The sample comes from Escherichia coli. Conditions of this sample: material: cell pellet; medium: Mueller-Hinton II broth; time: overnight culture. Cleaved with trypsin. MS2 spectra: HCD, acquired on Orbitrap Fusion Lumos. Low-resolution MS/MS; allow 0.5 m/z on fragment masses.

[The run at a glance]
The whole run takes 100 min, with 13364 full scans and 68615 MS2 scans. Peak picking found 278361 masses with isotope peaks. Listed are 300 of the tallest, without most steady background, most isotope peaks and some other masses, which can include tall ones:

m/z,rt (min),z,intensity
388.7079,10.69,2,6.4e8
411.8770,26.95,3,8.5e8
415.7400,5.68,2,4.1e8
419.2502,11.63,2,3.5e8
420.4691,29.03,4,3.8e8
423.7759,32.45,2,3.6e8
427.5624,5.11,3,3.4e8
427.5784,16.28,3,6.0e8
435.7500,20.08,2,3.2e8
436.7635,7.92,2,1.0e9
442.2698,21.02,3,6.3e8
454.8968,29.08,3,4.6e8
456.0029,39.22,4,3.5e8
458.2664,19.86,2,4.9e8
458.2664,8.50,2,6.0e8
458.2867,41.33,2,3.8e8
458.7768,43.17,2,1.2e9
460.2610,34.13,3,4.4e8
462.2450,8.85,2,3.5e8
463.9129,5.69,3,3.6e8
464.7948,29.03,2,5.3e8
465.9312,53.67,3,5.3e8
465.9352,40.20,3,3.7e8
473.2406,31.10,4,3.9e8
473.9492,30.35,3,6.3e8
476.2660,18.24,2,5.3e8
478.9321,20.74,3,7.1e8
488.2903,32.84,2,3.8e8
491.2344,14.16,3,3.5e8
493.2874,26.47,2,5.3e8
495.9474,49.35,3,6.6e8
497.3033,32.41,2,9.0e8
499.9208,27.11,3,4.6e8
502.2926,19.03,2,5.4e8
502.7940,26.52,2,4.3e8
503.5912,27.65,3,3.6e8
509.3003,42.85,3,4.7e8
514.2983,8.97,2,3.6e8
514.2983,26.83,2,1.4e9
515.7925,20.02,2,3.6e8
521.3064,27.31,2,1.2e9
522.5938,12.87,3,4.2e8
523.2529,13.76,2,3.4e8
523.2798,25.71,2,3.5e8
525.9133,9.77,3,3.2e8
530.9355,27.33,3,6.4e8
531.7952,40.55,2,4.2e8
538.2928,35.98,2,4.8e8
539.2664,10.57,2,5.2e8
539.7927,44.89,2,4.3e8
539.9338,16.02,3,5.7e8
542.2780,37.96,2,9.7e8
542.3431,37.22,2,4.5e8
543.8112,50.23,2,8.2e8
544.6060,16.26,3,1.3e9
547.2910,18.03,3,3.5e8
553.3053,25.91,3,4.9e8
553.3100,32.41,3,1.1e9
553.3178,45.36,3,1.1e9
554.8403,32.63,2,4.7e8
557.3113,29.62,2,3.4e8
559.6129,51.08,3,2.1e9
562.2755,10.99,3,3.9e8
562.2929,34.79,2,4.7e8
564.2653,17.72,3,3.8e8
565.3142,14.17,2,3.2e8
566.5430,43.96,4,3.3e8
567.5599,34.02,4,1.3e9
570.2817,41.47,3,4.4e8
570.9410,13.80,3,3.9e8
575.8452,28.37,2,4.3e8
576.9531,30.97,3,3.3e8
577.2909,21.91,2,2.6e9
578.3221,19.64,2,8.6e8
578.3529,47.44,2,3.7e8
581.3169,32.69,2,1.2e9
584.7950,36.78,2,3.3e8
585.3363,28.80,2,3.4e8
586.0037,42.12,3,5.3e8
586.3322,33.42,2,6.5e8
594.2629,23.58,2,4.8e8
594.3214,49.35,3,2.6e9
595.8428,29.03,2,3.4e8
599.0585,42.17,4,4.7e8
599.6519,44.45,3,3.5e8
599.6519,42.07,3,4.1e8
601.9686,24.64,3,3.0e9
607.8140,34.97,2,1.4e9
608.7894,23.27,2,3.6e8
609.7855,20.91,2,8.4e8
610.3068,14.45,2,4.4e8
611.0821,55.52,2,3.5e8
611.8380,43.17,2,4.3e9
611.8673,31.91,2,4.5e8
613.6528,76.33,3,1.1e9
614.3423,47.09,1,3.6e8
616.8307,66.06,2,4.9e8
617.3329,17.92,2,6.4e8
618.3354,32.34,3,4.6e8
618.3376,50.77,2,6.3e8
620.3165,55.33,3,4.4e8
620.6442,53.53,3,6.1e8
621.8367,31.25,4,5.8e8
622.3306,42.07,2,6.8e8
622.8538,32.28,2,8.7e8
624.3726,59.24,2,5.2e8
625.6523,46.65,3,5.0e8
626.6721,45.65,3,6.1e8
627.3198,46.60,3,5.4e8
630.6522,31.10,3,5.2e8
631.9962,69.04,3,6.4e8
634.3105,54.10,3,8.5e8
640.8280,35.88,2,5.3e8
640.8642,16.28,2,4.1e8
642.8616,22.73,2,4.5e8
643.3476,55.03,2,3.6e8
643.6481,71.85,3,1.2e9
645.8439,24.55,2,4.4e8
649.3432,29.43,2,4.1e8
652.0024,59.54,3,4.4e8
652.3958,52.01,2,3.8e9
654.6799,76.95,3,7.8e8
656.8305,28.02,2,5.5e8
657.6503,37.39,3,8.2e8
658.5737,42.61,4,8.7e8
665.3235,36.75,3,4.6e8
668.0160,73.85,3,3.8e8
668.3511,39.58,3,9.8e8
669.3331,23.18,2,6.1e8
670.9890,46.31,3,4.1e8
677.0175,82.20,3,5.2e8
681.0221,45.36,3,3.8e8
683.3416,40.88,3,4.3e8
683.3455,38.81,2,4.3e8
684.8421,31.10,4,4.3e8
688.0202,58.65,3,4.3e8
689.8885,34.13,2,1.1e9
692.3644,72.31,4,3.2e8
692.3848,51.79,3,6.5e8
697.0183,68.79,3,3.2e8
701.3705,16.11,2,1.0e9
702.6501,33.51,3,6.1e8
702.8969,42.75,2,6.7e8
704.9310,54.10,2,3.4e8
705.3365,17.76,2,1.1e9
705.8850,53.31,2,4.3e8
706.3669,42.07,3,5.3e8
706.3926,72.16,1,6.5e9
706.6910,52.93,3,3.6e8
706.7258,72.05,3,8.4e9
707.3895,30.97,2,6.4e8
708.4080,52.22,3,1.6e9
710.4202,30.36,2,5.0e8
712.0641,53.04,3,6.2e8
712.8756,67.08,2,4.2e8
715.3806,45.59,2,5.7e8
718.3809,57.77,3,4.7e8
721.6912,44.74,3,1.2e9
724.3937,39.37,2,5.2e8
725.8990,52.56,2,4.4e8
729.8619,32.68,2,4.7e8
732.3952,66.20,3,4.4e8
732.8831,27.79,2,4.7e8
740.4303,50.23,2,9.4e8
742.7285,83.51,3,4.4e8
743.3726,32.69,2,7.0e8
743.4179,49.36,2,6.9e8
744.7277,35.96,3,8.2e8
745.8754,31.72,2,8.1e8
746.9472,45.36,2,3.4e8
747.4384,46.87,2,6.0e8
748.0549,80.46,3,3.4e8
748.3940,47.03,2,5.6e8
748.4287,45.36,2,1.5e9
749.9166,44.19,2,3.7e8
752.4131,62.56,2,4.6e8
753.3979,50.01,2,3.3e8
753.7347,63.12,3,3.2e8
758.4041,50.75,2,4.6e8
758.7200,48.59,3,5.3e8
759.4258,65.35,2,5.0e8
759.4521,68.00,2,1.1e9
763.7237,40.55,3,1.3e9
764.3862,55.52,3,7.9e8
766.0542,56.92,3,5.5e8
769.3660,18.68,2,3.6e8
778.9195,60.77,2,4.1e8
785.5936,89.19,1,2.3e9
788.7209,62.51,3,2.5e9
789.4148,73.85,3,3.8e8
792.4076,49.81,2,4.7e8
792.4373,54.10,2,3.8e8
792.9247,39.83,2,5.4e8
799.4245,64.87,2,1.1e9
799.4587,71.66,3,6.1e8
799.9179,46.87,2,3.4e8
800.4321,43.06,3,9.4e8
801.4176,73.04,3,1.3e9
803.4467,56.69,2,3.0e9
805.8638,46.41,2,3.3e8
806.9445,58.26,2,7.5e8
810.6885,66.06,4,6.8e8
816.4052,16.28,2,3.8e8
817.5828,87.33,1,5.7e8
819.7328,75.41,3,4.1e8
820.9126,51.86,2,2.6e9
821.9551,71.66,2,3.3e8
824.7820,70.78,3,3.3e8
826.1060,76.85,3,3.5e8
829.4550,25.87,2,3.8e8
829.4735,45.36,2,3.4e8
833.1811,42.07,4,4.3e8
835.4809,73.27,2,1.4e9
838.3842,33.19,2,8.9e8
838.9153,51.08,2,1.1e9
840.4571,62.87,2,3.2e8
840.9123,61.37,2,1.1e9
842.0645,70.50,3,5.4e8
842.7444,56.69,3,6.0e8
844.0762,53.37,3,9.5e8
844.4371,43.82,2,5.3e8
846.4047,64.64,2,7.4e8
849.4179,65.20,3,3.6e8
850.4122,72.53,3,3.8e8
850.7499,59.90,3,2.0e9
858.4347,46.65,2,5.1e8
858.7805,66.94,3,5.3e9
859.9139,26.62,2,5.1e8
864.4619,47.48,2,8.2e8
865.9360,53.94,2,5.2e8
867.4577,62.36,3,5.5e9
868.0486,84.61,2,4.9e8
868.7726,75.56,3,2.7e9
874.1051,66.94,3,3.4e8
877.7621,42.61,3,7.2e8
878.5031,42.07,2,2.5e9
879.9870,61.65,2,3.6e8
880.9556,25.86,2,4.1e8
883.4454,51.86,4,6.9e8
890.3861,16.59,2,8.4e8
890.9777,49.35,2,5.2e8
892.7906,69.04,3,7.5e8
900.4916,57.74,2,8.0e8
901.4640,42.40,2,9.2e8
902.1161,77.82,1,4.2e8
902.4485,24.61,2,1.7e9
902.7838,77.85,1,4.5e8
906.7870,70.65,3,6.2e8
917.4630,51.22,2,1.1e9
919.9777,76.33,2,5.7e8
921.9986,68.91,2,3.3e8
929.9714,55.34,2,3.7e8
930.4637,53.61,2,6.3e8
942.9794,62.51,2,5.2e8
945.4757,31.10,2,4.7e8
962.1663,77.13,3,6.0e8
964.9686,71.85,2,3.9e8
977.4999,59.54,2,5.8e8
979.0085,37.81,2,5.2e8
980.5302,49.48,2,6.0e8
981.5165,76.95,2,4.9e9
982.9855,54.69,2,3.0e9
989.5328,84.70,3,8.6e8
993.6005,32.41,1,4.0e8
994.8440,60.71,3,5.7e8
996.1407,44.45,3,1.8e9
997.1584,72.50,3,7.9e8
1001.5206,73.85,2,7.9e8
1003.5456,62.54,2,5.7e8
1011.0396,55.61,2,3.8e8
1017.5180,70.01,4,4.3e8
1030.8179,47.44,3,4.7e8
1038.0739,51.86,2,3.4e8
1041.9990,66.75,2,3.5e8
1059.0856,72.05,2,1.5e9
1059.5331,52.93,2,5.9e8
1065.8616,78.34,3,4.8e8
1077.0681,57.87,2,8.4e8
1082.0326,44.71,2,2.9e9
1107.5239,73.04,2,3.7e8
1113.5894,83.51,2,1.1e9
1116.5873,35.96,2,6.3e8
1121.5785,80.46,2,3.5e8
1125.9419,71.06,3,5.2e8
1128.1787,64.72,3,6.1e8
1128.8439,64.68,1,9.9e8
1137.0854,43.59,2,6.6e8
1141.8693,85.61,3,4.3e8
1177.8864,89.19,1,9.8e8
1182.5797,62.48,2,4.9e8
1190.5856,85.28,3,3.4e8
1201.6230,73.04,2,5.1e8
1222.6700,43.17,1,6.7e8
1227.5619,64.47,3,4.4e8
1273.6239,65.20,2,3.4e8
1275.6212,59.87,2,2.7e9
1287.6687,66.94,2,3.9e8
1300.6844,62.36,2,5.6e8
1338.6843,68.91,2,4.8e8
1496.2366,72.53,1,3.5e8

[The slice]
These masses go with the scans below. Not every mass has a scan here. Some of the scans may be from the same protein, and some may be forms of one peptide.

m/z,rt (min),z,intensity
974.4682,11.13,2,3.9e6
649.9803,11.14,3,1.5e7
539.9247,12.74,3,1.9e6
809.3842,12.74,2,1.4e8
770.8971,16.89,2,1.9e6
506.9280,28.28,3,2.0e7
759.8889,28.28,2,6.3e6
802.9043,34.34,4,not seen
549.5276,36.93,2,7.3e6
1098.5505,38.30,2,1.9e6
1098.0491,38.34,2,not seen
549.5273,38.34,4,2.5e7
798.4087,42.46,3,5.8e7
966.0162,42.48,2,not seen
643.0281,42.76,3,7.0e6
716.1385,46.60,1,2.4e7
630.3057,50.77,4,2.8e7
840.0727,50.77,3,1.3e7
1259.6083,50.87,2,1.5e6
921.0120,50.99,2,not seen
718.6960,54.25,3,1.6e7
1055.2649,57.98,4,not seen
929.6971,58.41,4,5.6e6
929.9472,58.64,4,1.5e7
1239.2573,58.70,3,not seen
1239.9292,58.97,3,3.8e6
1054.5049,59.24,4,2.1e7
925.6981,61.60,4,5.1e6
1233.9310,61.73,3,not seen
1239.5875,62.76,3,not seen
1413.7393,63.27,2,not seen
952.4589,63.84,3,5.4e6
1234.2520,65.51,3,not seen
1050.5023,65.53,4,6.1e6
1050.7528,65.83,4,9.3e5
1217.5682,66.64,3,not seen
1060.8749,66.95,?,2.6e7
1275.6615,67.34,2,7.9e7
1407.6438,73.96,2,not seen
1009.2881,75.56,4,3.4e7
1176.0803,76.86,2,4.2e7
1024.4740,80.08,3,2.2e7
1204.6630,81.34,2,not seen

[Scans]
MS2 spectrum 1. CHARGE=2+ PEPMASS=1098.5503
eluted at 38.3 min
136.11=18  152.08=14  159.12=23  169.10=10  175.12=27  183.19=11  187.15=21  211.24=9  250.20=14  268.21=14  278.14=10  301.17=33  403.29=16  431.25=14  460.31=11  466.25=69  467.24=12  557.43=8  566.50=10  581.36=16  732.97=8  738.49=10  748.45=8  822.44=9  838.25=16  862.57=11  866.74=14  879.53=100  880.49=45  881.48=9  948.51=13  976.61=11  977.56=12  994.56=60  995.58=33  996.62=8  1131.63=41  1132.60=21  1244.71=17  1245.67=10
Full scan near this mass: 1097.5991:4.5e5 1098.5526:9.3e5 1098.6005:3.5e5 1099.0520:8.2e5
Sequence: SVNYGPLGYIHN(deam)GKIDYQR picked at isotope +1 (confidence 85%)
Source protein: L-asparaginase 2 (ansB, P00805)
What each peak is: 175.12 = y1 | 466.25 = y3 | 581.36 = y4 | 822.44 = y6 | 879.53 = y7 | 994.56 = y8 | 1131.63 = y9 | 566.50 = y9^2 | 1244.71 = y10 | 732.97 = y12^2 | 838.25 = y14^2 | 866.74 = y15^2 | 187.15 = b2 | 301.17 = b3 | 862.57 = y7-17 | 976.61 = y8-18 | 977.56 = y8-17 | 557.43 = y9-18^2 | 169.10 = b2-18 | 159.12 = a2 | 136.11 = immonium Y | 467.24 = y3 M+1 | 880.49 = y7 M+1 | 995.58 = y8 M+1 | 1132.60 = y9 M+1 | 1245.67 = y10 M+1

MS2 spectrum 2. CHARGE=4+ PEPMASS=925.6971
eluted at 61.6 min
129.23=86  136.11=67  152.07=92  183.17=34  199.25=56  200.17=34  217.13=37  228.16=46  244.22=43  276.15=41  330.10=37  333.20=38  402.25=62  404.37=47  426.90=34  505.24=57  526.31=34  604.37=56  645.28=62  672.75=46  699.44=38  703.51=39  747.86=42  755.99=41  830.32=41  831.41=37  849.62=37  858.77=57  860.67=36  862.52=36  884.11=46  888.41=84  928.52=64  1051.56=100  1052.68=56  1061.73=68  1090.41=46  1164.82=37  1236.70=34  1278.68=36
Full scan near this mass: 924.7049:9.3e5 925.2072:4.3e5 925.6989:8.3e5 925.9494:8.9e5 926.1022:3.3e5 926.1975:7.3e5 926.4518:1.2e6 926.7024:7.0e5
Sequence: C(cam)DKPVVMVGAMRPSTSMSADGPFNLYNAVVTAADK (confidence 90%)
Source protein: L-asparaginase 2 (ansB, P00805)
What each peak is: 333.20 = y3 | 404.37 = y4 | 505.24 = y5 | 604.37 = y6 | 703.51 = y7 | 888.41 = y9 | 1051.56 = y10 | 1164.82 = y11 | 1278.68 = y12 | 276.15 = b2 | 699.44 = b6 | 830.32 = b7 | 129.23 = y1-18 | 136.11 = immonium Y | 1052.68 = y10 M+1

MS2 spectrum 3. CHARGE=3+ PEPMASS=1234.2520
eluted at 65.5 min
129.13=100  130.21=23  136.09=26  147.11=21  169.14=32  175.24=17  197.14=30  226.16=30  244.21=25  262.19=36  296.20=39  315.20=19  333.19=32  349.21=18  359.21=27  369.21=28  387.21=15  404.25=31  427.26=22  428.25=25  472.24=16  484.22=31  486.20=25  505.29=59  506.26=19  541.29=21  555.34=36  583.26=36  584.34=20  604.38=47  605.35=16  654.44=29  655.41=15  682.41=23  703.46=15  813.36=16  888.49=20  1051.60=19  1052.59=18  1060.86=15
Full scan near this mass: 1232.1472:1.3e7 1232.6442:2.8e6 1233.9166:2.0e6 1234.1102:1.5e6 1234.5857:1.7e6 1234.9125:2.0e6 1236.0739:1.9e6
Sequence: C(cam)DKPVVMVGAMRPSTSMSADGPFN(deam)LYNAVVTAADK (confidence 50%); C(cam)DKPVVMVGAMRPSTSMSADGPFNLYNAVVTAADK picked at isotope +1 (confidence 10%); C(cam)DKPVVMVGAMR(cit)PSTSMSADGPFNLYNAVVTAADK (confidence 5%)
Source protein: L-asparaginase 2 (ansB, P00805), if the peptide is right
What each peak is (top candidate): 147.11 = y1 | 262.19 = y2 | 333.19 = y3 | 404.25 = y4 | 505.29 = y5 | 604.38 = y6 | 703.46 = y7 | 888.49 = y9 | 1051.60 = y10 | 129.13 = y1-18 | 315.20 = y3-18 | 484.22 = b4-17 | 682.41 = b6-17 | 813.36 = b7-17 | 244.21 = y2-18 or y5-18^2 | 387.21 = b3-17 or y4-17 | 583.26 = b5-17 or y11^2 | 136.09 = immonium Y | 506.26 = y5 M+1 | 605.35 = y6 M+1

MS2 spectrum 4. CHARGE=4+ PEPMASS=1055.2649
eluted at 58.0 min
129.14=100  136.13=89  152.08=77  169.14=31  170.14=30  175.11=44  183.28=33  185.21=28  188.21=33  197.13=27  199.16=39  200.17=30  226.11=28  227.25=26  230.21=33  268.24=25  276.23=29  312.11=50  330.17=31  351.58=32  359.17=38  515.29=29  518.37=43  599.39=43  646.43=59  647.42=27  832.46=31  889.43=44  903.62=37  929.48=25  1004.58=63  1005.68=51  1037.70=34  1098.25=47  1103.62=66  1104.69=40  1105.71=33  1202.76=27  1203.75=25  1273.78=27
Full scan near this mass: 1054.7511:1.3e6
Sequence: C(cam)DKPVVMVGAMRPSTSM(ox)SADGPFNLYNAVVTAADKASANR picked at isotope +3 (confidence 40%); C(cam)DKPVVMVGAM(ox)RPSTSMSADGPFNLYNAVVTAADKASANR picked at isotope +3 (confidence 30%); C(cam)DKPVVM(ox)VGAMRPSTSMSADGPFNLYNAVVTAADKASANR picked at isotope +3 (confidence 15%)
The site of the modification is ambiguous.
Source protein: L-asparaginase 2 (ansB, P00805)
What each peak is (top candidate): 175.11 = y1 | 518.37 = y5 | 646.43 = y6 | 832.46 = y8 | 903.62 = y9 | 1004.58 = y10 | 1103.62 = y11 | 1202.76 = y12 | 1273.78 = y13 | 276.23 = b2 | 929.48 = b8 | 889.43 = b25^3 or y17^2 | 136.13 = immonium Y | 647.42 = y6 M+1 | 1005.68 = y10 M+1 | 1104.69 = y11 M+1 | 1203.75 = y12 M+1

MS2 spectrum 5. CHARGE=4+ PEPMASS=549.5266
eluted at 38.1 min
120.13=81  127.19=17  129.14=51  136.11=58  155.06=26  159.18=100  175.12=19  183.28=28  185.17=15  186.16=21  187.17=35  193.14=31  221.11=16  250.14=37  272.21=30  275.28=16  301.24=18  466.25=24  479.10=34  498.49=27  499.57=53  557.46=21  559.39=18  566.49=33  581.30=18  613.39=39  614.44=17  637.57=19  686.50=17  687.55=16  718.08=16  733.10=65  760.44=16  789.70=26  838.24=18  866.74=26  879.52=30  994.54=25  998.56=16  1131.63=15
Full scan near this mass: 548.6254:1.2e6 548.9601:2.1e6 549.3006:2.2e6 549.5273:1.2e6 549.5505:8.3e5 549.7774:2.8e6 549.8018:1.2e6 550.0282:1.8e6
Sequence: SVNYGPLGYIHN(deam)GKIDYQR (confidence 98%)
Source protein: L-asparaginase 2 (ansB, P00805)
What each peak is: 175.12 = y1 | 466.25 = y3 | 581.30 = y4 | 879.52 = y7 | 994.54 = y8 | 1131.63 = y9 | 566.49 = y9^2 | 733.10 = y12^2 | 789.70 = y13^2 | 838.24 = y14^2 | 559.39 = y14^3 | 866.74 = y15^2 | 187.17 = b2 | 301.24 = b3 | 557.46 = y9-18^2 | 159.18 = a2 | 760.44 = a8 | 136.11 = immonium Y

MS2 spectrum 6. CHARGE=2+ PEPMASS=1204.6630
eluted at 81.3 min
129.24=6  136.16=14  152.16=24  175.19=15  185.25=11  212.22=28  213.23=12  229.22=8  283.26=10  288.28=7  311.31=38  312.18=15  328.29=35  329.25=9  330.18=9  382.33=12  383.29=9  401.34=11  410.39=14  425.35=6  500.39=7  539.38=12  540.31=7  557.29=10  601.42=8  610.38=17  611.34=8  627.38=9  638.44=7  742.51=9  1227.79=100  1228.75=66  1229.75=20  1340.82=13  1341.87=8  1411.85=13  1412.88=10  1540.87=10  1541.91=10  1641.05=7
Sequence: LVDMPNVVEAIPGMNNITVILR (confidence 90%)
Source protein: 5-oxoprolinase subunit B (pxpB, P0AAV5)
What each peak is: 175.19 = y1 | 288.28 = y2 | 401.34 = y3 | 500.39 = y4 | 601.42 = y5 | 1227.79 = y11 | 1340.82 = y12 | 1411.85 = y13 | 1540.87 = y14 | 213.23 = b2 | 328.29 = b3 | 185.25 = a2 | 1228.75 = y11 M+1 | 1341.87 = y12 M+1 | 1412.88 = y13 M+1 | 1541.91 = y14 M+1

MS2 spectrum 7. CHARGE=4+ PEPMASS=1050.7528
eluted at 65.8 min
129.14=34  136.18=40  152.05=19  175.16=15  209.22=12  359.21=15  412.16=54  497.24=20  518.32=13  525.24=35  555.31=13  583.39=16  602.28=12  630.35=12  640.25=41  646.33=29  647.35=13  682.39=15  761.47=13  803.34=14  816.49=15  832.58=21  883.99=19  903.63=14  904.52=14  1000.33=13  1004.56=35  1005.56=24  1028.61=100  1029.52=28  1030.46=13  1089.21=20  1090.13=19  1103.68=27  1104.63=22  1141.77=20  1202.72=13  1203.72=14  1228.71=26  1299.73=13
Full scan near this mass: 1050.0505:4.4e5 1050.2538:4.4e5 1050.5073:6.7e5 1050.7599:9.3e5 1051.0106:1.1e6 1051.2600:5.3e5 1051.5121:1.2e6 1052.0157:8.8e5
Sequence: C(cam)DKPVVMVGAMRPSTSMSADGPFN(deam)LYNAVVTAADKASANR (confidence 25%); C(cam)DKPVVMVGAMRPSTSMSADGPFNLYN(deam)AVVTAADKASANR (confidence 15%); C(cam)DKPVVMVGAMRPSTSMSADGPFNLYNAVVTAADKASAN(deam)R (confidence 10%); C(cam)DKPVVMVGAMRPSTSMSADGPFNLYNAVVTAADKASANR picked at isotope +1 (confidence 5%)
Source protein: L-asparaginase 2 (ansB, P00805), if the peptide is right
What each peak is (top candidate): 175.16 = y1 | 518.32 = y5 | 646.33 = y6 | 761.47 = y7 | 903.63 = y9 | 1004.56 = y10 | 1103.68 = y11 | 1202.72 = y12 | 1000.33 = b28^3 | 583.39 = b5-17 | 682.39 = b6-17 | 832.58 = y8 or y16^2 | 1089.21 = y21-18^2 or b21^2 | 136.18 = immonium Y | 647.35 = y6 M+1 | 1005.56 = y10 M+1 | 1104.63 = y11 M+1

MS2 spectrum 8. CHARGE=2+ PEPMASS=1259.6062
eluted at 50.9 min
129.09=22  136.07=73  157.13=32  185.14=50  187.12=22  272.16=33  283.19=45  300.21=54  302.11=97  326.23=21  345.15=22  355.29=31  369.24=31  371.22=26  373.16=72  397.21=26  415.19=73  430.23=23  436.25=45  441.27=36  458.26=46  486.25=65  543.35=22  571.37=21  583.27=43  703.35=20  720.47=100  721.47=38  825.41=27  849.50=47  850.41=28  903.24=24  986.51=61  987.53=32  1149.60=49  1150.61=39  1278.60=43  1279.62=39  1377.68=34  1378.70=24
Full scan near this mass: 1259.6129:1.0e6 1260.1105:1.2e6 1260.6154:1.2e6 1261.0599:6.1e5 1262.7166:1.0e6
Sequence: LADDALN(deam)GVTGLVEYHEHFNRF (confidence 80%)
Source protein: Uncharacterized N-acetyltransferase YhbS (yhbS, P63419), if the peptide is right
What each peak is: 436.25 = y3 | 583.27 = y4 | 720.47 = y5 | 849.50 = y6 | 986.51 = y7 | 1149.60 = y8 | 1278.60 = y9 | 1377.68 = y10 | 903.24 = y15^2 | 185.14 = b2 | 300.21 = b3 | 415.19 = b4 | 486.25 = b5 | 703.35 = y5-17 | 397.21 = b4-18 | 157.13 = a2 | 272.16 = a3 | 458.26 = a5 | 571.37 = a6 | 136.07 = immonium Y | 721.47 = y5 M+1 | 850.41 = y6 M+1 | 987.53 = y7 M+1 | 1150.61 = y8 M+1 | 1279.62 = y9 M+1 | 1378.70 = y10 M+1

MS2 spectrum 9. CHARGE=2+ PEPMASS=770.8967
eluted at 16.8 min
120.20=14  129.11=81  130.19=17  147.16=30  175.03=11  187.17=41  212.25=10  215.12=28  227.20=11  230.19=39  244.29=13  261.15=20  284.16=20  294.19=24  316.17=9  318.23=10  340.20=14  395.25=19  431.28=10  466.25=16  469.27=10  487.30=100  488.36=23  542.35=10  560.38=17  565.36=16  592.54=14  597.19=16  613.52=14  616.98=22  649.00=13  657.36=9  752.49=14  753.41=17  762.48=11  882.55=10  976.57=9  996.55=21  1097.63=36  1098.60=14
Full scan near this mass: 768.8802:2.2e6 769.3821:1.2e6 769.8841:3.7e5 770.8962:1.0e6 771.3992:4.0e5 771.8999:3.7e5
Sequence: DVTKTNTTDVATFK (confidence 99%)
Source protein: L-asparaginase 2 (ansB, P00805)
What each peak is: 147.16 = y1 | 294.19 = y2 | 395.25 = y3 | 466.25 = y4 | 565.36 = y5 | 882.55 = y8 | 996.55 = y9 | 1097.63 = y10 | 613.52 = y11^2 | 215.12 = b2 | 316.17 = b3 | 431.28 = b8^2 | 976.57 = b9 | 129.11 = y1-18 | 187.17 = a2 | 120.20 = immonium F | 1098.60 = y10 M+1

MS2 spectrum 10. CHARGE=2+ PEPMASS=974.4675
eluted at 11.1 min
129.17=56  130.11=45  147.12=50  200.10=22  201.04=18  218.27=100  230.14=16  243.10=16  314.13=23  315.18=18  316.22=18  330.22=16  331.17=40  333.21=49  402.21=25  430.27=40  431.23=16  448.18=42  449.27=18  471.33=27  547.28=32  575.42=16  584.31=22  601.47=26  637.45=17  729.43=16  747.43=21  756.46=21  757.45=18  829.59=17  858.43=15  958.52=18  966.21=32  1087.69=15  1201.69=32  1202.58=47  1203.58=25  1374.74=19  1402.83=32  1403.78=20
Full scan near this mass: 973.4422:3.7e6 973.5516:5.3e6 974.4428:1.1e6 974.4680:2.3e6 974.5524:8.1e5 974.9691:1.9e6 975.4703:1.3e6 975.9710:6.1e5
Sequence: SSRVPTGATTQDAEVDDAK (confidence 99%)
Source protein: L-asparaginase 2 (ansB, P00805)
What each peak is: 218.27 = y2 | 333.21 = y3 | 448.18 = y4 | 547.28 = y5 | 747.43 = y7 | 331.17 = b3 | 430.27 = b4 | 756.46 = b8 | 958.52 = b10 | 1201.69 = b12 | 601.47 = b12^2 | 129.17 = y1-18 | 200.10 = y2-18 | 316.22 = y3-17 | 729.43 = y7-18 | 314.13 = b3-17 | 402.21 = a4 | 147.12 = y1 or a2 | 449.27 = y4 M+1

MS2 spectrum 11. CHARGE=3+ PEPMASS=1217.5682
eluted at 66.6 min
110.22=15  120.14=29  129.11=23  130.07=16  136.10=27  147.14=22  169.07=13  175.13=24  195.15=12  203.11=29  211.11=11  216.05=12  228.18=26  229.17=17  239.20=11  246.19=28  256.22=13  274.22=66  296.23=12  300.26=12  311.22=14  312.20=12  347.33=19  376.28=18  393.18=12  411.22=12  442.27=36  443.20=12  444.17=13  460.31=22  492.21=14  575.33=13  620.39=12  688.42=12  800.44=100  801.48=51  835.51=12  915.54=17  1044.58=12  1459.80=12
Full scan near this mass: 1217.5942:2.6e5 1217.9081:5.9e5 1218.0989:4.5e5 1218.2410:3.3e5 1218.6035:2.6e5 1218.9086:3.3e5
Sequence: INTDC(cam)DKTDGFVITHGTDTMEETAYFLDLTVK (confidence 90%)
Source protein: L-asparaginase 2 (ansB, P00805)
What each peak is: 147.14 = y1 | 246.19 = y2 | 347.33 = y3 | 460.31 = y4 | 575.33 = y5 | 688.42 = y6 | 835.51 = y7 | 228.18 = b2 | 444.17 = b4 | 129.11 = y1-18 | 442.27 = y4-18 | 211.11 = b2-17 | 311.22 = b3-18 | 110.22 = immonium H | 120.14 = immonium F | 136.10 = immonium Y | 443.20 = y4-18 M+1

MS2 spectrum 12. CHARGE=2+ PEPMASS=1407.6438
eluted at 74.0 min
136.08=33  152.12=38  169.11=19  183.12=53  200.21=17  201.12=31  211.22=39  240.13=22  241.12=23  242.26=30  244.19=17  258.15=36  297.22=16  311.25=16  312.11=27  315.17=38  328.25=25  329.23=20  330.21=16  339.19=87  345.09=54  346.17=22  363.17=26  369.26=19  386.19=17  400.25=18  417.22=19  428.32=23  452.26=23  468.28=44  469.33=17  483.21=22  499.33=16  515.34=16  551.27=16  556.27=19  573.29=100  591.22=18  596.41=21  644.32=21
Sequence: AENISVAQYC(cam)QMANYLAENAPLQES (confidence 90%)
Source protein: Ribosomal RNA small subunit methyltransferase A (rsmA, P06992)
What each peak is: 363.17 = y3 | 573.29 = y5 | 644.32 = y6 | 201.12 = b2 | 315.17 = b3 | 428.32 = b4 | 515.34 = b5 | 556.27 = y5-17 | 183.12 = b2-18 | 297.22 = b3-18 | 596.41 = b6-18 | 400.25 = a4 | 136.08 = immonium Y

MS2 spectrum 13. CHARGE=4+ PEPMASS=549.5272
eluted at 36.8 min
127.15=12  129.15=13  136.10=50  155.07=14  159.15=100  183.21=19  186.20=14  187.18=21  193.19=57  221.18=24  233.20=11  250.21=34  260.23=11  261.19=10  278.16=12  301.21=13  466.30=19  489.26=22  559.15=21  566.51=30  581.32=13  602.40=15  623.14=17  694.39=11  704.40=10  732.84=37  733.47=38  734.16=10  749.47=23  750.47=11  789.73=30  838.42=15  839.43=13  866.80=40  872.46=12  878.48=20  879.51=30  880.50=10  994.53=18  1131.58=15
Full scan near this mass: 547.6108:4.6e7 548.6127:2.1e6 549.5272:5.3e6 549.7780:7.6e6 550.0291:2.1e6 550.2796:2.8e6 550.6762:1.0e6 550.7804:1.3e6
The same precursor as scan 5. Recurring here: that scan's y8, y9, y9^2, y12^2, y13^2, y14^2, y14^3 and y15^2.
Sequence: SVNYGPLGYIHN(deam)GKIDYQR (confidence 99%)
Source protein: L-asparaginase 2 (ansB, P00805)
What each peak is: 466.30 = y3 | 581.32 = y4 | 694.39 = y5 | 879.51 = y7 | 994.53 = y8 | 1131.58 = y9 | 566.51 = y9^2 | 623.14 = y10^2 | 704.40 = y11^2 | 732.84 = y12^2 | 489.26 = y12^3 | 789.73 = y13^2 | 838.42 = y14^2 | 559.15 = y14^3 | 866.80 = y15^2 | 187.18 = b2 | 301.21 = b3 | 159.15 = a2 | 136.10 = immonium Y | 880.50 = y7 M+1

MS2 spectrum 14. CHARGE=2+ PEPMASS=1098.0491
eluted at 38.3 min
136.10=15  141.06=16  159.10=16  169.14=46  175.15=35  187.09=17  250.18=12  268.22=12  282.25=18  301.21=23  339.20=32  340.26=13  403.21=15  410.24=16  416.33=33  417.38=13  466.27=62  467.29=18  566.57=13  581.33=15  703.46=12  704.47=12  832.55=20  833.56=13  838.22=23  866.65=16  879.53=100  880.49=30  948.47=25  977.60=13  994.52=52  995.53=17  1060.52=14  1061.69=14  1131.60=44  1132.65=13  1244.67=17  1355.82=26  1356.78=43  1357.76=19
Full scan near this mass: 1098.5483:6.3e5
The same neutral mass as scan 13, in a different charge state, but 2 min later. Shared peaks include scan 13's y4, y7, y8, y9, y9^2, y11^2, y14^2 and y15^2.
Sequence: SVNYGPLGYIHN(deam)GKIDYQR (confidence 95%)
Source protein: L-asparaginase 2 (ansB, P00805)
What each peak is: 175.15 = y1 | 466.27 = y3 | 581.33 = y4 | 879.53 = y7 | 994.52 = y8 | 1131.60 = y9 | 566.57 = y9^2 | 1244.67 = y10 | 704.47 = y11^2 | 838.22 = y14^2 | 866.65 = y15^2 | 948.47 = y16^2 | 187.09 = b2 | 301.21 = b3 | 977.60 = y8-17 | 169.14 = b2-18 | 159.10 = a2 | 703.46 = a7 | 136.10 = immonium Y | 467.29 = y3 M+1 | 880.49 = y7 M+1 | 995.53 = y8 M+1 | 1132.65 = y9 M+1

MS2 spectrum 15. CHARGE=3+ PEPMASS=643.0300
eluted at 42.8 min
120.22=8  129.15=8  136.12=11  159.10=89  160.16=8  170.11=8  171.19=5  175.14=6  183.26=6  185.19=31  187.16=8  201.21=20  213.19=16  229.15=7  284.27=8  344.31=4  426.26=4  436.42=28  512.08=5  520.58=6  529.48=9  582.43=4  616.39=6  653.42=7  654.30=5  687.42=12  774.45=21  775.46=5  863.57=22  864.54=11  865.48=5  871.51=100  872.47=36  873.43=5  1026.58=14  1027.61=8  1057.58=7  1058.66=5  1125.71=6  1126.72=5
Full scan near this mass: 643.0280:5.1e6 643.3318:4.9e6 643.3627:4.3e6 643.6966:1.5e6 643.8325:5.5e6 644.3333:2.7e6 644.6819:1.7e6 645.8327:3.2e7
Sequence: LVAVGNTFVYPIAGYSKK (confidence 90%)
Source protein: D-methionine-binding lipoprotein MetQ (metQ, Q8X8V9)
What each peak is: 582.43 = y5 | 653.42 = y6 | 863.57 = y8 | 1026.58 = y9 | 1125.71 = y10 | 687.42 = y12^2 | 213.19 = b2 | 284.27 = b3 | 129.15 = y1-18 | 344.31 = y3-18 | 185.19 = a2 | 774.45 = b15-18^2 or a8 | 120.22 = immonium F | 136.12 = immonium Y | 864.54 = y8 M+1 | 1027.61 = y9 M+1 | 1126.72 = y10 M+1

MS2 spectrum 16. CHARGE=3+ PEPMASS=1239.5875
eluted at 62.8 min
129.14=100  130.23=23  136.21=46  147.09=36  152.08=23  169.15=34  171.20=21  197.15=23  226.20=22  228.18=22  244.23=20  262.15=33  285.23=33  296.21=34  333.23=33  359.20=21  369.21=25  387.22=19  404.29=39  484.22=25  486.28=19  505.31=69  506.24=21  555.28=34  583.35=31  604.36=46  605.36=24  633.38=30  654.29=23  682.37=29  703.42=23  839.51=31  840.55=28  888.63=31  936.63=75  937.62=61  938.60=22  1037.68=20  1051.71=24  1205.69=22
Sequence: C(cam)DKPVVM(ox)VGAMRPSTSMSADGPFN(deam)LYNAVVTAADK (confidence 30%); C(cam)DKPVVMVGAM(ox)RPSTSMSADGPFN(deam)LYNAVVTAADK (confidence 15%); C(cam)DKPVVMVGAMRPSTSM(ox)SADGPFN(deam)LYNAVVTAADK (confidence 15%); C(cam)DKPVVMVGAM(ox)R(cit)PSTSMSADGPFNLYNAVVTAADK (confidence 10%)
The site of the modification is ambiguous.
Source protein: L-asparaginase 2 (ansB, P00805), if the peptide is right
What each peak is (top candidate): 147.09 = y1 | 262.15 = y2 | 333.23 = y3 | 404.29 = y4 | 505.31 = y5 | 604.36 = y6 | 703.42 = y7 | 888.63 = y9 | 1051.71 = y10 | 129.14 = y1-18 | 244.23 = y2-18 | 484.22 = b4-17 | 682.37 = b6-17 | 387.22 = b3-17 or y4-17 | 136.21 = immonium Y | 506.24 = y5 M+1 | 605.36 = y6 M+1

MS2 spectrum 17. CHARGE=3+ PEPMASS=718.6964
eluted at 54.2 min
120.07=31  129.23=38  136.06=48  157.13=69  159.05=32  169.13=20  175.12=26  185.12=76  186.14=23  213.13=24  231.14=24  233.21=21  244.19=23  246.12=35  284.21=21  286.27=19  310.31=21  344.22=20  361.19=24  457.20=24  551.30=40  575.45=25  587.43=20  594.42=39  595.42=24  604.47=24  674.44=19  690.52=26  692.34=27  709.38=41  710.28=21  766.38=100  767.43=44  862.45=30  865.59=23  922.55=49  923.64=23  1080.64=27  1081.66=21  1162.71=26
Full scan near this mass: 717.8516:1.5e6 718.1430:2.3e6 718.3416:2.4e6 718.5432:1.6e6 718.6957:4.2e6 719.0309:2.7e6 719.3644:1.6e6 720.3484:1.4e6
Sequence: ALVDAGYDGIVSAGVGN(deam)GNLYK (confidence 85%); ALVDAGYDGIVSAGVGNGN(deam)LYK (confidence 10%)
The site of the modification is ambiguous.
Source protein: L-asparaginase 2 (ansB, P00805)
What each peak is (top candidate): 310.31 = y2 | 594.42 = y5 | 709.38 = y6 | 766.38 = y7 | 865.59 = y8 | 922.55 = y9 | 1080.64 = y11 | 185.12 = b2 | 284.21 = b3 | 690.52 = b7 | 862.45 = b9 | 129.23 = y1-18 | 692.34 = y6-17 | 157.13 = a2 | 136.06 = immonium Y | 710.28 = y6 M+1 | 767.43 = y7 M+1 | 923.64 = y9 M+1 | 1081.66 = y11 M+1

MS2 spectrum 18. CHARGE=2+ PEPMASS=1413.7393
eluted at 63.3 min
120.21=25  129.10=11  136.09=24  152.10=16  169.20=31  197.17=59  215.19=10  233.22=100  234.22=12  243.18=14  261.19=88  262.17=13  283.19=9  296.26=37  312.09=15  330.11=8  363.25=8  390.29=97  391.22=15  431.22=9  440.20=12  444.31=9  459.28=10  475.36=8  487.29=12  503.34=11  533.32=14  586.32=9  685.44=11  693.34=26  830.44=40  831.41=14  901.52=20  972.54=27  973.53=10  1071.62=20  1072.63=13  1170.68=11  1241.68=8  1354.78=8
Sequence: FIEIPVVYGGAGGPDLAVVAAHC(cam)GLSEK (confidence 90%)
Source protein: 5-oxoprolinase subunit B (pxpB, P0AAV5)
What each peak is: 363.25 = y3 | 533.32 = y5 | 693.34 = y6 | 830.44 = y7 | 901.52 = y8 | 972.54 = y9 | 1071.62 = y10 | 1170.68 = y11 | 1241.68 = y12 | 1354.78 = y13 | 261.19 = b2 | 390.29 = b3 | 503.34 = b4 | 129.10 = y1-18 | 459.28 = y4-17 | 243.18 = b2-18 | 233.22 = a2 | 475.36 = a4 | 136.09 = immonium Y | 391.22 = b3 M+1 | 831.41 = y7 M+1 | 973.53 = y9 M+1 | 1072.63 = y10 M+1

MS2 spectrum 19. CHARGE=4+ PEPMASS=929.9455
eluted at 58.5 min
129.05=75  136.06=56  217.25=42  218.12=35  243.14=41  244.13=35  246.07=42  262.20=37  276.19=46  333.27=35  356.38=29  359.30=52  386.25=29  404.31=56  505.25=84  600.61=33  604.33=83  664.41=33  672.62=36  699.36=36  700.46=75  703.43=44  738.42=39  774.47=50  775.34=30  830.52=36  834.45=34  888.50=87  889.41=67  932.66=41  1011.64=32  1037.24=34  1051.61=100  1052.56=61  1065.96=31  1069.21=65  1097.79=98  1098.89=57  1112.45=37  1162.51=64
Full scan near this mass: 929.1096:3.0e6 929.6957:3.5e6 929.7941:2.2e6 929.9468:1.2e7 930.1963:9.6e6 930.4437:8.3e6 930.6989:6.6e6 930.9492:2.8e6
Sequence: C(cam)DKPVVMVGAMRPSTSM(ox)SADGPFNLYNAVVTAADK picked at isotope +1 (confidence 50%); C(cam)DKPVVMVGAM(ox)RPSTSMSADGPFNLYNAVVTAADK picked at isotope +1 (confidence 35%); C(cam)DKPVVMVGAM(ox)RPSTSMSADGPFNLYN(deam)AVVTAADK (confidence 5%); C(cam)DKPVVM(ox)VGAMRPSTSMSADGPFNLYNAVVTAADK picked at isotope +1 (confidence 5%)
Source protein: L-asparaginase 2 (ansB, P00805)
What each peak is (top candidate): 262.20 = y2 | 333.27 = y3 | 404.31 = y4 | 505.25 = y5 | 604.33 = y6 | 703.43 = y7 | 774.47 = y8 | 888.50 = y9 | 1051.61 = y10 | 276.19 = b2 | 699.36 = b6 | 830.52 = b7 | 932.66 = b17^2 | 1011.64 = b19^2 | 1069.21 = b20^2 | 1097.79 = b21^2 | 386.25 = y4-18 or b3-18 | 136.06 = immonium Y | 775.34 = y8 M+1 | 1052.56 = y10 M+1

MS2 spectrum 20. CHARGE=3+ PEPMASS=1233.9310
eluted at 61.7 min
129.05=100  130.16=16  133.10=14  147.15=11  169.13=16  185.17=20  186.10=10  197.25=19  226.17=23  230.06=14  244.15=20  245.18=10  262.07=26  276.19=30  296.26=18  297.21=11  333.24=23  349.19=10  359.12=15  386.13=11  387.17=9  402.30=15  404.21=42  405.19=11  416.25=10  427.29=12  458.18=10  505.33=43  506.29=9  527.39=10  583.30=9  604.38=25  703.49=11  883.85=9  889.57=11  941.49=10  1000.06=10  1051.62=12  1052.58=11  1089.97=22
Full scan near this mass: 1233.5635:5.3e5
The same neutral mass as scan 2, at another charge and at about the same time. Recurring here: that scan's b2, y3, y5, y6, y7 and y10.
Sequence: C(cam)DKPVVMVGAMRPSTSMSADGPFNLYNAVVTAADK (confidence 85%)
Source protein: L-asparaginase 2 (ansB, P00805)
What each peak is: 147.15 = y1 | 262.07 = y2 | 333.24 = y3 | 505.33 = y5 | 604.38 = y6 | 703.49 = y7 | 1051.62 = y10 | 276.19 = b2 | 1089.97 = b21^2 | 1000.06 = b28^3 | 129.05 = y1-18 | 244.15 = y2-18 | 583.30 = b5-17 | 133.10 = a1 | 404.21 = y4 or b3 | 883.85 = y17^2 or b25^3 | 506.29 = y5 M+1

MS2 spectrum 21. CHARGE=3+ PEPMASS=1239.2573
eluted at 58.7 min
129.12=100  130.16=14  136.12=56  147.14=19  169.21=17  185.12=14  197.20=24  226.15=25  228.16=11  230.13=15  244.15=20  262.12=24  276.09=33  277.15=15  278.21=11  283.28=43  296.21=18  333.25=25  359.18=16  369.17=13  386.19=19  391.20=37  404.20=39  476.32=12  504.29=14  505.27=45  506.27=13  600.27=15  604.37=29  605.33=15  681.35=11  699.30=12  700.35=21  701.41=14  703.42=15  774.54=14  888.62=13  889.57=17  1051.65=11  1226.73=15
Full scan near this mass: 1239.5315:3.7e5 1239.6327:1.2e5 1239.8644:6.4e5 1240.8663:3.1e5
Sequence: C(cam)DKPVVM(ox)VGAMRPSTSMSADGPFNLYNAVVTAADK (confidence 40%); C(cam)DKPVVMVGAM(ox)RPSTSMSADGPFNLYNAVVTAADK (confidence 25%); C(cam)DKPVVMVGAMRPSTSM(ox)SADGPFNLYNAVVTAADK (confidence 25%)
The site of the modification is ambiguous.
Source protein: L-asparaginase 2 (ansB, P00805)
What each peak is (top candidate): 147.14 = y1 | 262.12 = y2 | 333.25 = y3 | 505.27 = y5 | 604.37 = y6 | 703.42 = y7 | 774.54 = y8 | 888.62 = y9 | 1051.65 = y10 | 276.09 = b2 | 600.27 = b5 | 699.30 = b6 | 129.12 = y1-18 | 244.15 = y2-18 | 386.19 = b3-18 or y4-18 | 404.20 = y4 or b3 | 136.12 = immonium Y | 506.27 = y5 M+1 | 605.33 = y6 M+1

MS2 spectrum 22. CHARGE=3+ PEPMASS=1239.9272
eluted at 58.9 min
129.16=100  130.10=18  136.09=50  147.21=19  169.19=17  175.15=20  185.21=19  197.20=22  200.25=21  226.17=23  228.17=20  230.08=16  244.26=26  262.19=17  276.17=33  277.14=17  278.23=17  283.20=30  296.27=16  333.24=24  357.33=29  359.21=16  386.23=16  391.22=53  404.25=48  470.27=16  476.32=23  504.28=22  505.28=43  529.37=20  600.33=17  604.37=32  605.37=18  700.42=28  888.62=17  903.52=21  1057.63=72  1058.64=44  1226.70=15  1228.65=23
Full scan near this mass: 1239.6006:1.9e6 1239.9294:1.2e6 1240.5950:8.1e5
Sequence: C(cam)DKPVVM(ox)VGAMRPSTSMSADGPFNLYNAVVTAADK picked at isotope +2 (confidence 35%); C(cam)DKPVVMVGAMRPSTSM(ox)SADGPFNLYNAVVTAADK picked at isotope +2 (confidence 30%); C(cam)DKPVVMVGAM(ox)RPSTSMSADGPFNLYNAVVTAADK picked at isotope +2 (confidence 20%)
The site of the modification is ambiguous.
Source protein: L-asparaginase 2 (ansB, P00805)
What each peak is (top candidate): 147.21 = y1 | 262.19 = y2 | 333.24 = y3 | 505.28 = y5 | 604.37 = y6 | 888.62 = y9 | 276.17 = b2 | 600.33 = b5 | 129.16 = y1-18 | 244.26 = y2-18 or y5-18^2 | 386.23 = b3-18 or y4-18 | 404.25 = y4 or b3 | 136.09 = immonium Y

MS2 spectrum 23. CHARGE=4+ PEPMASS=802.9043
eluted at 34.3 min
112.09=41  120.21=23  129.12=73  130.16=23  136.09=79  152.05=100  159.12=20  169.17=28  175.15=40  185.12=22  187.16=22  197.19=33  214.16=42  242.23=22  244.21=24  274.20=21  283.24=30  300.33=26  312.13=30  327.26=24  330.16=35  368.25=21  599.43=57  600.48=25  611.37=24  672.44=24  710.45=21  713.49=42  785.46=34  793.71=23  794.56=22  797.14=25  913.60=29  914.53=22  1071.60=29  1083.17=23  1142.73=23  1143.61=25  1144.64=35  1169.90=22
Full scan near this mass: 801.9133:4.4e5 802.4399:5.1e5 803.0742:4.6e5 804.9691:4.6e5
Sequence: VPTGATTQDAEVDDAKYGFVASGTLNPQKAR picked at isotope +1 (confidence 60%)
Source protein: L-asparaginase 2 (ansB, P00805), if the peptide is right
What each peak is: 175.15 = y1 | 599.43 = y5 | 300.33 = y5^2 | 713.49 = y6 | 1142.73 = y11 | 197.19 = b2 | 611.37 = b7-17 | 169.17 = a2 | 327.26 = a4 | 1071.60 = y10 or b11 | 120.21 = immonium F | 136.09 = immonium Y | 600.48 = y5 M+1

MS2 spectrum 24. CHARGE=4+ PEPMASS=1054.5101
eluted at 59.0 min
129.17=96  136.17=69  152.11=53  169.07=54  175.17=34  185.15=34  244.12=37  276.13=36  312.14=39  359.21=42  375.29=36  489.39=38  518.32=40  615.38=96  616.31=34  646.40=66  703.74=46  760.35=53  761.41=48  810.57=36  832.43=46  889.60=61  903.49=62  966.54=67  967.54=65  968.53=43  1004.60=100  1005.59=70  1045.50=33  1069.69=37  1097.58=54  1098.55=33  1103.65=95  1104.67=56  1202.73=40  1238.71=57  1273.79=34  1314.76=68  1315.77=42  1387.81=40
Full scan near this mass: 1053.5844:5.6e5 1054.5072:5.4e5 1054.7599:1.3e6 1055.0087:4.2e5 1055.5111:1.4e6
Sequence: C(cam)DKPVVMVGAMRPSTSM(ox)SADGPFNLYNAVVTAADKASANR (confidence 35%); C(cam)DKPVVM(ox)VGAMRPSTSMSADGPFNLYNAVVTAADKASANR (confidence 30%); C(cam)DKPVVMVGAM(ox)RPSTSMSADGPFNLYNAVVTAADKASANR (confidence 25%)
The site of the modification is ambiguous.
Source protein: L-asparaginase 2 (ansB, P00805)
What each peak is (top candidate): 175.17 = y1 | 518.32 = y5 | 646.40 = y6 | 761.41 = y7 | 832.43 = y8 | 903.49 = y9 | 1004.60 = y10 | 1103.65 = y11 | 1202.73 = y12 | 1273.79 = y13 | 1387.81 = y14 | 276.13 = b2 | 1097.58 = y21^2 or b21^2 | 136.17 = immonium Y | 1005.59 = y10 M+1 | 1104.67 = y11 M+1

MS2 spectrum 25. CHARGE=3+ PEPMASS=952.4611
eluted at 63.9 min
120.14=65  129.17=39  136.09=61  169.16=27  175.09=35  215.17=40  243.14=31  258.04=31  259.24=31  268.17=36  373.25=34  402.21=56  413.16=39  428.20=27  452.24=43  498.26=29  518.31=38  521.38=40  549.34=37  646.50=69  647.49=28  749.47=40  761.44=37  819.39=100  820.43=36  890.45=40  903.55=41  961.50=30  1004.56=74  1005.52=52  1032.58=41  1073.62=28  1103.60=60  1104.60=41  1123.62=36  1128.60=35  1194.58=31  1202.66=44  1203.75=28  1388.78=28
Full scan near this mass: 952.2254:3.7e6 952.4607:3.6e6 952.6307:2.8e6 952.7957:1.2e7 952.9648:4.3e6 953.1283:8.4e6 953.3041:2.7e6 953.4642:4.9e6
Sequence: PSTSMSADGPFNLYNAVVTAADKASANR (confidence 90%)
Source protein: L-asparaginase 2 (ansB, P00805)
What each peak is: 175.09 = y1 | 518.31 = y5 | 646.50 = y6 | 761.44 = y7 | 903.55 = y9 | 452.24 = y9^2 | 1004.56 = y10 | 1103.60 = y11 | 1202.66 = y12 | 373.25 = b4 | 268.17 = b3-18 | 120.14 = immonium F | 136.09 = immonium Y | 647.49 = y6 M+1 | 1005.52 = y10 M+1 | 1104.60 = y11 M+1 | 1203.75 = y12 M+1

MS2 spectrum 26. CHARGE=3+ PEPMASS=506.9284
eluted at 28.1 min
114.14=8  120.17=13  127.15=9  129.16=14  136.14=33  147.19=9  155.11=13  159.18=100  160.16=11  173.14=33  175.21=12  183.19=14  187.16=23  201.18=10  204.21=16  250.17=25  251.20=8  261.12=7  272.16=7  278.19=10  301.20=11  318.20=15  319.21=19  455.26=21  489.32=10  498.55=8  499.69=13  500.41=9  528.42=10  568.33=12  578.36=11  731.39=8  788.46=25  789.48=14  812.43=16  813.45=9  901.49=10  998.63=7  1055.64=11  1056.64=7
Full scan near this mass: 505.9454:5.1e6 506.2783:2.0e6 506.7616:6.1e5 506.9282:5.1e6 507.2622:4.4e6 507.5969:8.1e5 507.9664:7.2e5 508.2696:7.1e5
Relative to scan 5, the neutral mass is about 676.31 Da lighter. The peaks in common include that scan's b2 and b3. Shifted by that mass, divided by the ion's charge: that scan's y8 to 318.20 (y3 here), y9 to 455.26 (y4 here), y14^2 to 499.69 (y9^2 here), y15^2 to 528.42 (y10^2 here).
Sequence: SVNYGPLGYIHNGK (confidence 99%)
Source protein: L-asparaginase 2 (ansB, P00805)
What each peak is: 147.19 = y1 | 204.21 = y2 | 318.20 = y3 | 455.26 = y4 | 568.33 = y5 | 901.49 = y8 | 998.63 = y9 | 499.69 = y9^2 | 1055.64 = y10 | 528.42 = y10^2 | 187.16 = b2 | 301.20 = b3 | 261.12 = b5^2 | 129.16 = y1-18 | 159.18 = a2 | 788.46 = y7 or b8 | 136.14 = immonium Y | 1056.64 = y10 M+1

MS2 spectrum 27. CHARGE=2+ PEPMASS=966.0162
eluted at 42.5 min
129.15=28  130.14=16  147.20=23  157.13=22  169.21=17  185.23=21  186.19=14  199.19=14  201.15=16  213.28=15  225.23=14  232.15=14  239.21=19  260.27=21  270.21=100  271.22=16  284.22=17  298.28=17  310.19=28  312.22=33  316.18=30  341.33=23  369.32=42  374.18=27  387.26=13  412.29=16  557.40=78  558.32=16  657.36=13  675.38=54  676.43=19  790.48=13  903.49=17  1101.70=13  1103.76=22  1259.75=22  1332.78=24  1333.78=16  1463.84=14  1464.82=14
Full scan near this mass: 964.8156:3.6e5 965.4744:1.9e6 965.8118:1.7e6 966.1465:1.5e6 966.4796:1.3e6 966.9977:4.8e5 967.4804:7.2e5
Sequence: GVLVVMNDTVLDGRDVTK (confidence 99%)
Source protein: L-asparaginase 2 (ansB, P00805)
What each peak is: 147.20 = y1 | 675.38 = y6 | 790.48 = y7 | 903.49 = y8 | 1103.76 = y10 | 1332.78 = y12 | 1463.84 = y13 | 157.13 = b2 | 270.21 = b3 | 369.32 = b4 | 657.36 = y6-18 | 341.33 = a4 | 129.15 = a2 or y1-18 | 676.43 = y6 M+1 | 1333.78 = y12 M+1 | 1464.82 = y13 M+1

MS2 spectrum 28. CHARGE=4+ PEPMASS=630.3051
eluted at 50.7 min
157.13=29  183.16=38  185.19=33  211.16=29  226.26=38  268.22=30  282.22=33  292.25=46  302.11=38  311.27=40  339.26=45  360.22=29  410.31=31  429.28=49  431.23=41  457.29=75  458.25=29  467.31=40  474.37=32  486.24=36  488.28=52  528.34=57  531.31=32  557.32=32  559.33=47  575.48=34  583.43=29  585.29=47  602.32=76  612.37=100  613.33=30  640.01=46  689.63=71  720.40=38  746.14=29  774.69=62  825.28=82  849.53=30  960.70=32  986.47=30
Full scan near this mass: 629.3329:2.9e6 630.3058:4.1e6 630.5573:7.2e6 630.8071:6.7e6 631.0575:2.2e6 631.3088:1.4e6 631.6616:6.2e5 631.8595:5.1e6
Sequence: LADDALN(deam)GVTGLVEYHEHFNRF (confidence 85%)
Source protein: Uncharacterized N-acetyltransferase YhbS (yhbS, P63419)
What each peak is: 583.43 = y4 | 720.40 = y5 | 849.53 = y6 | 986.47 = y7 | 575.48 = y8^2 | 746.14 = y11^2 | 774.69 = y12^2 | 825.28 = y13^2 | 960.70 = y16^2 | 185.19 = b2 | 486.24 = b5 | 157.13 = a2

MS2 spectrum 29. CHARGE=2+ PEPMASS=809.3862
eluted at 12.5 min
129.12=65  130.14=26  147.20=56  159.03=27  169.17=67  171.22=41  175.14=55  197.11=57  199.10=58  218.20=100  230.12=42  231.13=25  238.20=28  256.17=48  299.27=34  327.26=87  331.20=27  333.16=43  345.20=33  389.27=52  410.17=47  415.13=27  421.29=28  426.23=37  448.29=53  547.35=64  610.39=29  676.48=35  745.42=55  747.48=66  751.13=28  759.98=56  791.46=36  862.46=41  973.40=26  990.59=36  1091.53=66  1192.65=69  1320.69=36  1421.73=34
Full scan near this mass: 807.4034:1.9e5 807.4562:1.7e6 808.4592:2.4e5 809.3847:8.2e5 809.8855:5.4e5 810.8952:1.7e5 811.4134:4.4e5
Against scan 10, the neutral mass is about 330.16 Da lighter. The peaks in common include that scan's y2, y3, y4, y5 and y7. Moved by the same mass: scan 10's b8 to 426.23 (b5 here).
Sequence: VPTGATTQDAEVDDAK (confidence 99%)
Source protein: L-asparaginase 2 (ansB, P00805)
What each peak is: 147.20 = y1 | 218.20 = y2 | 333.16 = y3 | 448.29 = y4 | 547.35 = y5 | 676.48 = y6 | 747.48 = y7 | 862.46 = y8 | 990.59 = y9 | 1091.53 = y10 | 1192.65 = y11 | 1320.69 = y13 | 1421.73 = y14 | 759.98 = y15^2 | 197.11 = b2 | 426.23 = b5 | 129.12 = y1-18 | 973.40 = y9-17 | 751.13 = y15-18^2 | 610.39 = b7-18 | 169.17 = a2 | 327.26 = a4

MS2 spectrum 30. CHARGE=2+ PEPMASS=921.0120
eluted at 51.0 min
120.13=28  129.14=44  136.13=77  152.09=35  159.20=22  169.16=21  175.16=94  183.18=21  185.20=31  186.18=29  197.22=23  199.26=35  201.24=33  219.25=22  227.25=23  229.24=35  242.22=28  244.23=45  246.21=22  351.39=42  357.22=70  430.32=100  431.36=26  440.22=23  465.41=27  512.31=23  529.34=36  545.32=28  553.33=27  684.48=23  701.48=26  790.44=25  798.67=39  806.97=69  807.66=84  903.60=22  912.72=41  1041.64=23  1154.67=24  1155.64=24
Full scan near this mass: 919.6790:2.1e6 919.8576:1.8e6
Sequence: LDQLTVIELDRDLAAR (confidence 99%)
Source protein: Ribosomal RNA small subunit methyltransferase A (rsmA, P06992)
What each peak is: 175.16 = y1 | 246.21 = y2 | 430.32 = y4 | 545.32 = y5 | 701.48 = y6 | 465.41 = y8^2 | 806.97 = y14^2 | 229.24 = b2 | 357.22 = b3 | 798.67 = b14^2 | 684.48 = y6-17 | 1041.64 = y9-17 | 1154.67 = y10-17 | 553.33 = b5-18 | 201.24 = a2 | 431.36 = y4 M+1

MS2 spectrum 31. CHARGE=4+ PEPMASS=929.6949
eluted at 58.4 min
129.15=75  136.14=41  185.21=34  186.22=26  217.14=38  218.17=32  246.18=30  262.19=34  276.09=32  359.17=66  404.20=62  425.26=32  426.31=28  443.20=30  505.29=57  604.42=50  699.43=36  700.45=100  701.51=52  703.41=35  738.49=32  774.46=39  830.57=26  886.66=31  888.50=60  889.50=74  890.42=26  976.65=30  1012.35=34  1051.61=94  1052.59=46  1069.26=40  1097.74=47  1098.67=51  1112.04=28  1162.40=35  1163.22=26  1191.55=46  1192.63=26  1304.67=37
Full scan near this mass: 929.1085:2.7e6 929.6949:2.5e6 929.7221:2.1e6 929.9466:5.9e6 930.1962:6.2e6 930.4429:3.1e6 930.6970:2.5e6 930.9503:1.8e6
Sequence: C(cam)DKPVVMVGAMRPSTSM(ox)SADGPFNLYNAVVTAADK (confidence 45%); C(cam)DKPVVMVGAM(ox)RPSTSMSADGPFNLYNAVVTAADK (confidence 35%); C(cam)DKPVVM(ox)VGAMRPSTSMSADGPFNLYNAVVTAADK (confidence 10%)
The site of the modification is ambiguous.
Source protein: L-asparaginase 2 (ansB, P00805)
What each peak is (top candidate): 262.19 = y2 | 505.29 = y5 | 604.42 = y6 | 703.41 = y7 | 774.46 = y8 | 888.50 = y9 | 1051.61 = y10 | 276.09 = b2 | 699.43 = b6 | 830.57 = b7 | 1069.26 = b20^2 | 1097.74 = b21^2 | 889.50 = b25^3 | 129.15 = y1-18 | 404.20 = y4 or b3 | 136.14 = immonium Y | 1052.59 = y10 M+1

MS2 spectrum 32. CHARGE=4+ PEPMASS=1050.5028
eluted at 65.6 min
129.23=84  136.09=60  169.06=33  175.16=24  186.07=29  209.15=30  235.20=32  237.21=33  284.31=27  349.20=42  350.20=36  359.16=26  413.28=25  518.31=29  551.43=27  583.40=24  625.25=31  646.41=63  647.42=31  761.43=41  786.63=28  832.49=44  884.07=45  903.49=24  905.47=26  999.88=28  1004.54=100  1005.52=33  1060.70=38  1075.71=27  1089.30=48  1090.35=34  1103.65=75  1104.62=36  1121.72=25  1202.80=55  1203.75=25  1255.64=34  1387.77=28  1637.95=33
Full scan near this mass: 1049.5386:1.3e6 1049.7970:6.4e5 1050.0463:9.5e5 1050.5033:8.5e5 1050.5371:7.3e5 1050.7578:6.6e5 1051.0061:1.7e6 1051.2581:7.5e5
Compared with scan 20, this peptide measures about 499.21 Da heavier. Recurring here: scan 20's b28^3. Shifted by that mass: scan 20's y1 to 646.41 (y6 here), y2 to 761.43 (y7 here), y3 to 832.49 (y8 here), y5 to 1004.54 (y10 here), y6 to 1103.65 (y11 here).
Sequence: C(cam)DKPVVMVGAMRPSTSMSADGPFNLYNAVVTAADKASANR (confidence 90%)
Source protein: L-asparaginase 2 (ansB, P00805)
What each peak is: 175.16 = y1 | 518.31 = y5 | 646.41 = y6 | 761.43 = y7 | 832.49 = y8 | 903.49 = y9 | 1004.54 = y10 | 1103.65 = y11 | 1202.80 = y12 | 1387.77 = y14 | 884.07 = b25^3 | 999.88 = b28^3 | 583.40 = b5-17 | 136.09 = immonium Y | 647.42 = y6 M+1 | 1005.52 = y10 M+1 | 1104.62 = y11 M+1 | 1203.75 = y12 M+1

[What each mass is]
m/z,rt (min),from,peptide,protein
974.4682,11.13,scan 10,SSRVPTGATTQDAEVDDAK,ansB
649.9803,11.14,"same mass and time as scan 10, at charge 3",SSRVPTGATTQDAEVDDAK,ansB
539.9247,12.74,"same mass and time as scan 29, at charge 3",VPTGATTQDAEVDDAK,ansB
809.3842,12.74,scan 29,VPTGATTQDAEVDDAK,ansB
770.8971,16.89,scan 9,DVTKTNTTDVATFK,ansB
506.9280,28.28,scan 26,SVNYGPLGYIHNGK,ansB
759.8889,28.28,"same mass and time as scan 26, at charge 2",SVNYGPLGYIHNGK,ansB
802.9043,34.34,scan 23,VPTGATTQDAEVDDAKYGFVASGTLNPQKAR picked at isotope +1 (uncertain),"ansB, if the peptide is right"
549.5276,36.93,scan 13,SVNYGPLGYIHN(deam)GKIDYQR,ansB
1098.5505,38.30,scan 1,SVNYGPLGYIHN(deam)GKIDYQR picked at isotope +1,ansB
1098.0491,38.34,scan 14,SVNYGPLGYIHN(deam)GKIDYQR,ansB
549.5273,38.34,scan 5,SVNYGPLGYIHN(deam)GKIDYQR,ansB
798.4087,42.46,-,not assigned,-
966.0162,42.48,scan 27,GVLVVMNDTVLDGRDVTK,ansB
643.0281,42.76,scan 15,LVAVGNTFVYPIAGYSKK,metQ
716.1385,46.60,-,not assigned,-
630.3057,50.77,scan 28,LADDALN(deam)GVTGLVEYHEHFNRF,yhbS
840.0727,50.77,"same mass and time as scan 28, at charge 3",LADDALN(deam)GVTGLVEYHEHFNRF,yhbS
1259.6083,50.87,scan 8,LADDALN(deam)GVTGLVEYHEHFNRF (uncertain),"yhbS, if the peptide is right"
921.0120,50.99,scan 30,LDQLTVIELDRDLAAR,rsmA
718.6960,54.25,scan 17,ALVDAGYDGIVSAGVGN(deam)GNLYK (site uncertain),ansB
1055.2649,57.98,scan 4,C(cam)DKPVVMVGAMRPSTSM(ox)SADGPFNLYNAVVTAADKASANR picked at isotope +3 (site uncertain),ansB
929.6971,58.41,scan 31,C(cam)DKPVVMVGAMRPSTSM(ox)SADGPFNLYNAVVTAADK (site uncertain),ansB
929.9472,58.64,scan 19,C(cam)DKPVVMVGAMRPSTSM(ox)SADGPFNLYNAVVTAADK picked at isotope +1 (modification uncertain),ansB
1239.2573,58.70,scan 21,C(cam)DKPVVM(ox)VGAMRPSTSMSADGPFNLYNAVVTAADK (site uncertain),ansB
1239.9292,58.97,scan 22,C(cam)DKPVVM(ox)VGAMRPSTSMSADGPFNLYNAVVTAADK picked at isotope +2 (site uncertain),ansB
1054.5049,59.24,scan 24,C(cam)DKPVVMVGAMRPSTSM(ox)SADGPFNLYNAVVTAADKASANR (site uncertain),ansB
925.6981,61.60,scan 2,C(cam)DKPVVMVGAMRPSTSMSADGPFNLYNAVVTAADK,ansB
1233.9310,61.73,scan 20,C(cam)DKPVVMVGAMRPSTSMSADGPFNLYNAVVTAADK,ansB
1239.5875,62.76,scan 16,C(cam)DKPVVM(ox)VGAMRPSTSMSADGPFN(deam)LYNAVVTAADK (only a guess),"ansB, if the peptide is right"
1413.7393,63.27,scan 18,FIEIPVVYGGAGGPDLAVVAAHC(cam)GLSEK,pxpB
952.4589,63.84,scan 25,PSTSMSADGPFNLYNAVVTAADKASANR,ansB
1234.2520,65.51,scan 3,C(cam)DKPVVMVGAMRPSTSMSADGPFN(deam)LYNAVVTAADK (only a guess),"ansB, if the peptide is right"
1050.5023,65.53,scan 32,C(cam)DKPVVMVGAMRPSTSMSADGPFNLYNAVVTAADKASANR,ansB
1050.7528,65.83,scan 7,C(cam)DKPVVMVGAMRPSTSMSADGPFN(deam)LYNAVVTAADKASANR (only a guess),"ansB, if the peptide is right"
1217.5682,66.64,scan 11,INTDC(cam)DKTDGFVITHGTDTMEETAYFLDLTVK,ansB
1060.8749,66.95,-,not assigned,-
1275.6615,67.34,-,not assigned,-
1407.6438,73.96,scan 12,AENISVAQYC(cam)QMANYLAENAPLQES,rsmA
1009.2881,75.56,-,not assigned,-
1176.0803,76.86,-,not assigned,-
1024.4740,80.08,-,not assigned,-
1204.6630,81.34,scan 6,LVDMPNVVEAIPGMNNITVILR,pxpB

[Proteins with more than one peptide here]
- Scans 1, 2, 4, 5, 9, 10, 11, 13, 14, 17, 19, 20, 21, 22, 24, 25, 26, 27, 29, 31 and 32: 11 peptides of L-asparaginase 2 (ansB, P00805). These scans cover residues 95-213, 252-273 and 292-310 of its 348 residues. Scans 3, 7, 16 and 23 may belong here too.
- Scans 6 and 18: 2 peptides of 5-oxoprolinase subunit B (pxpB, P0AAV5). These scans cover residues 37-58 and 87-114 of its 218 residues.
- Scans 12 and 30: 2 peptides of Ribosomal RNA small subunit methyltransferase A (rsmA, P06992). These scans cover residues 59-74 and 249-273 of its 273 residues.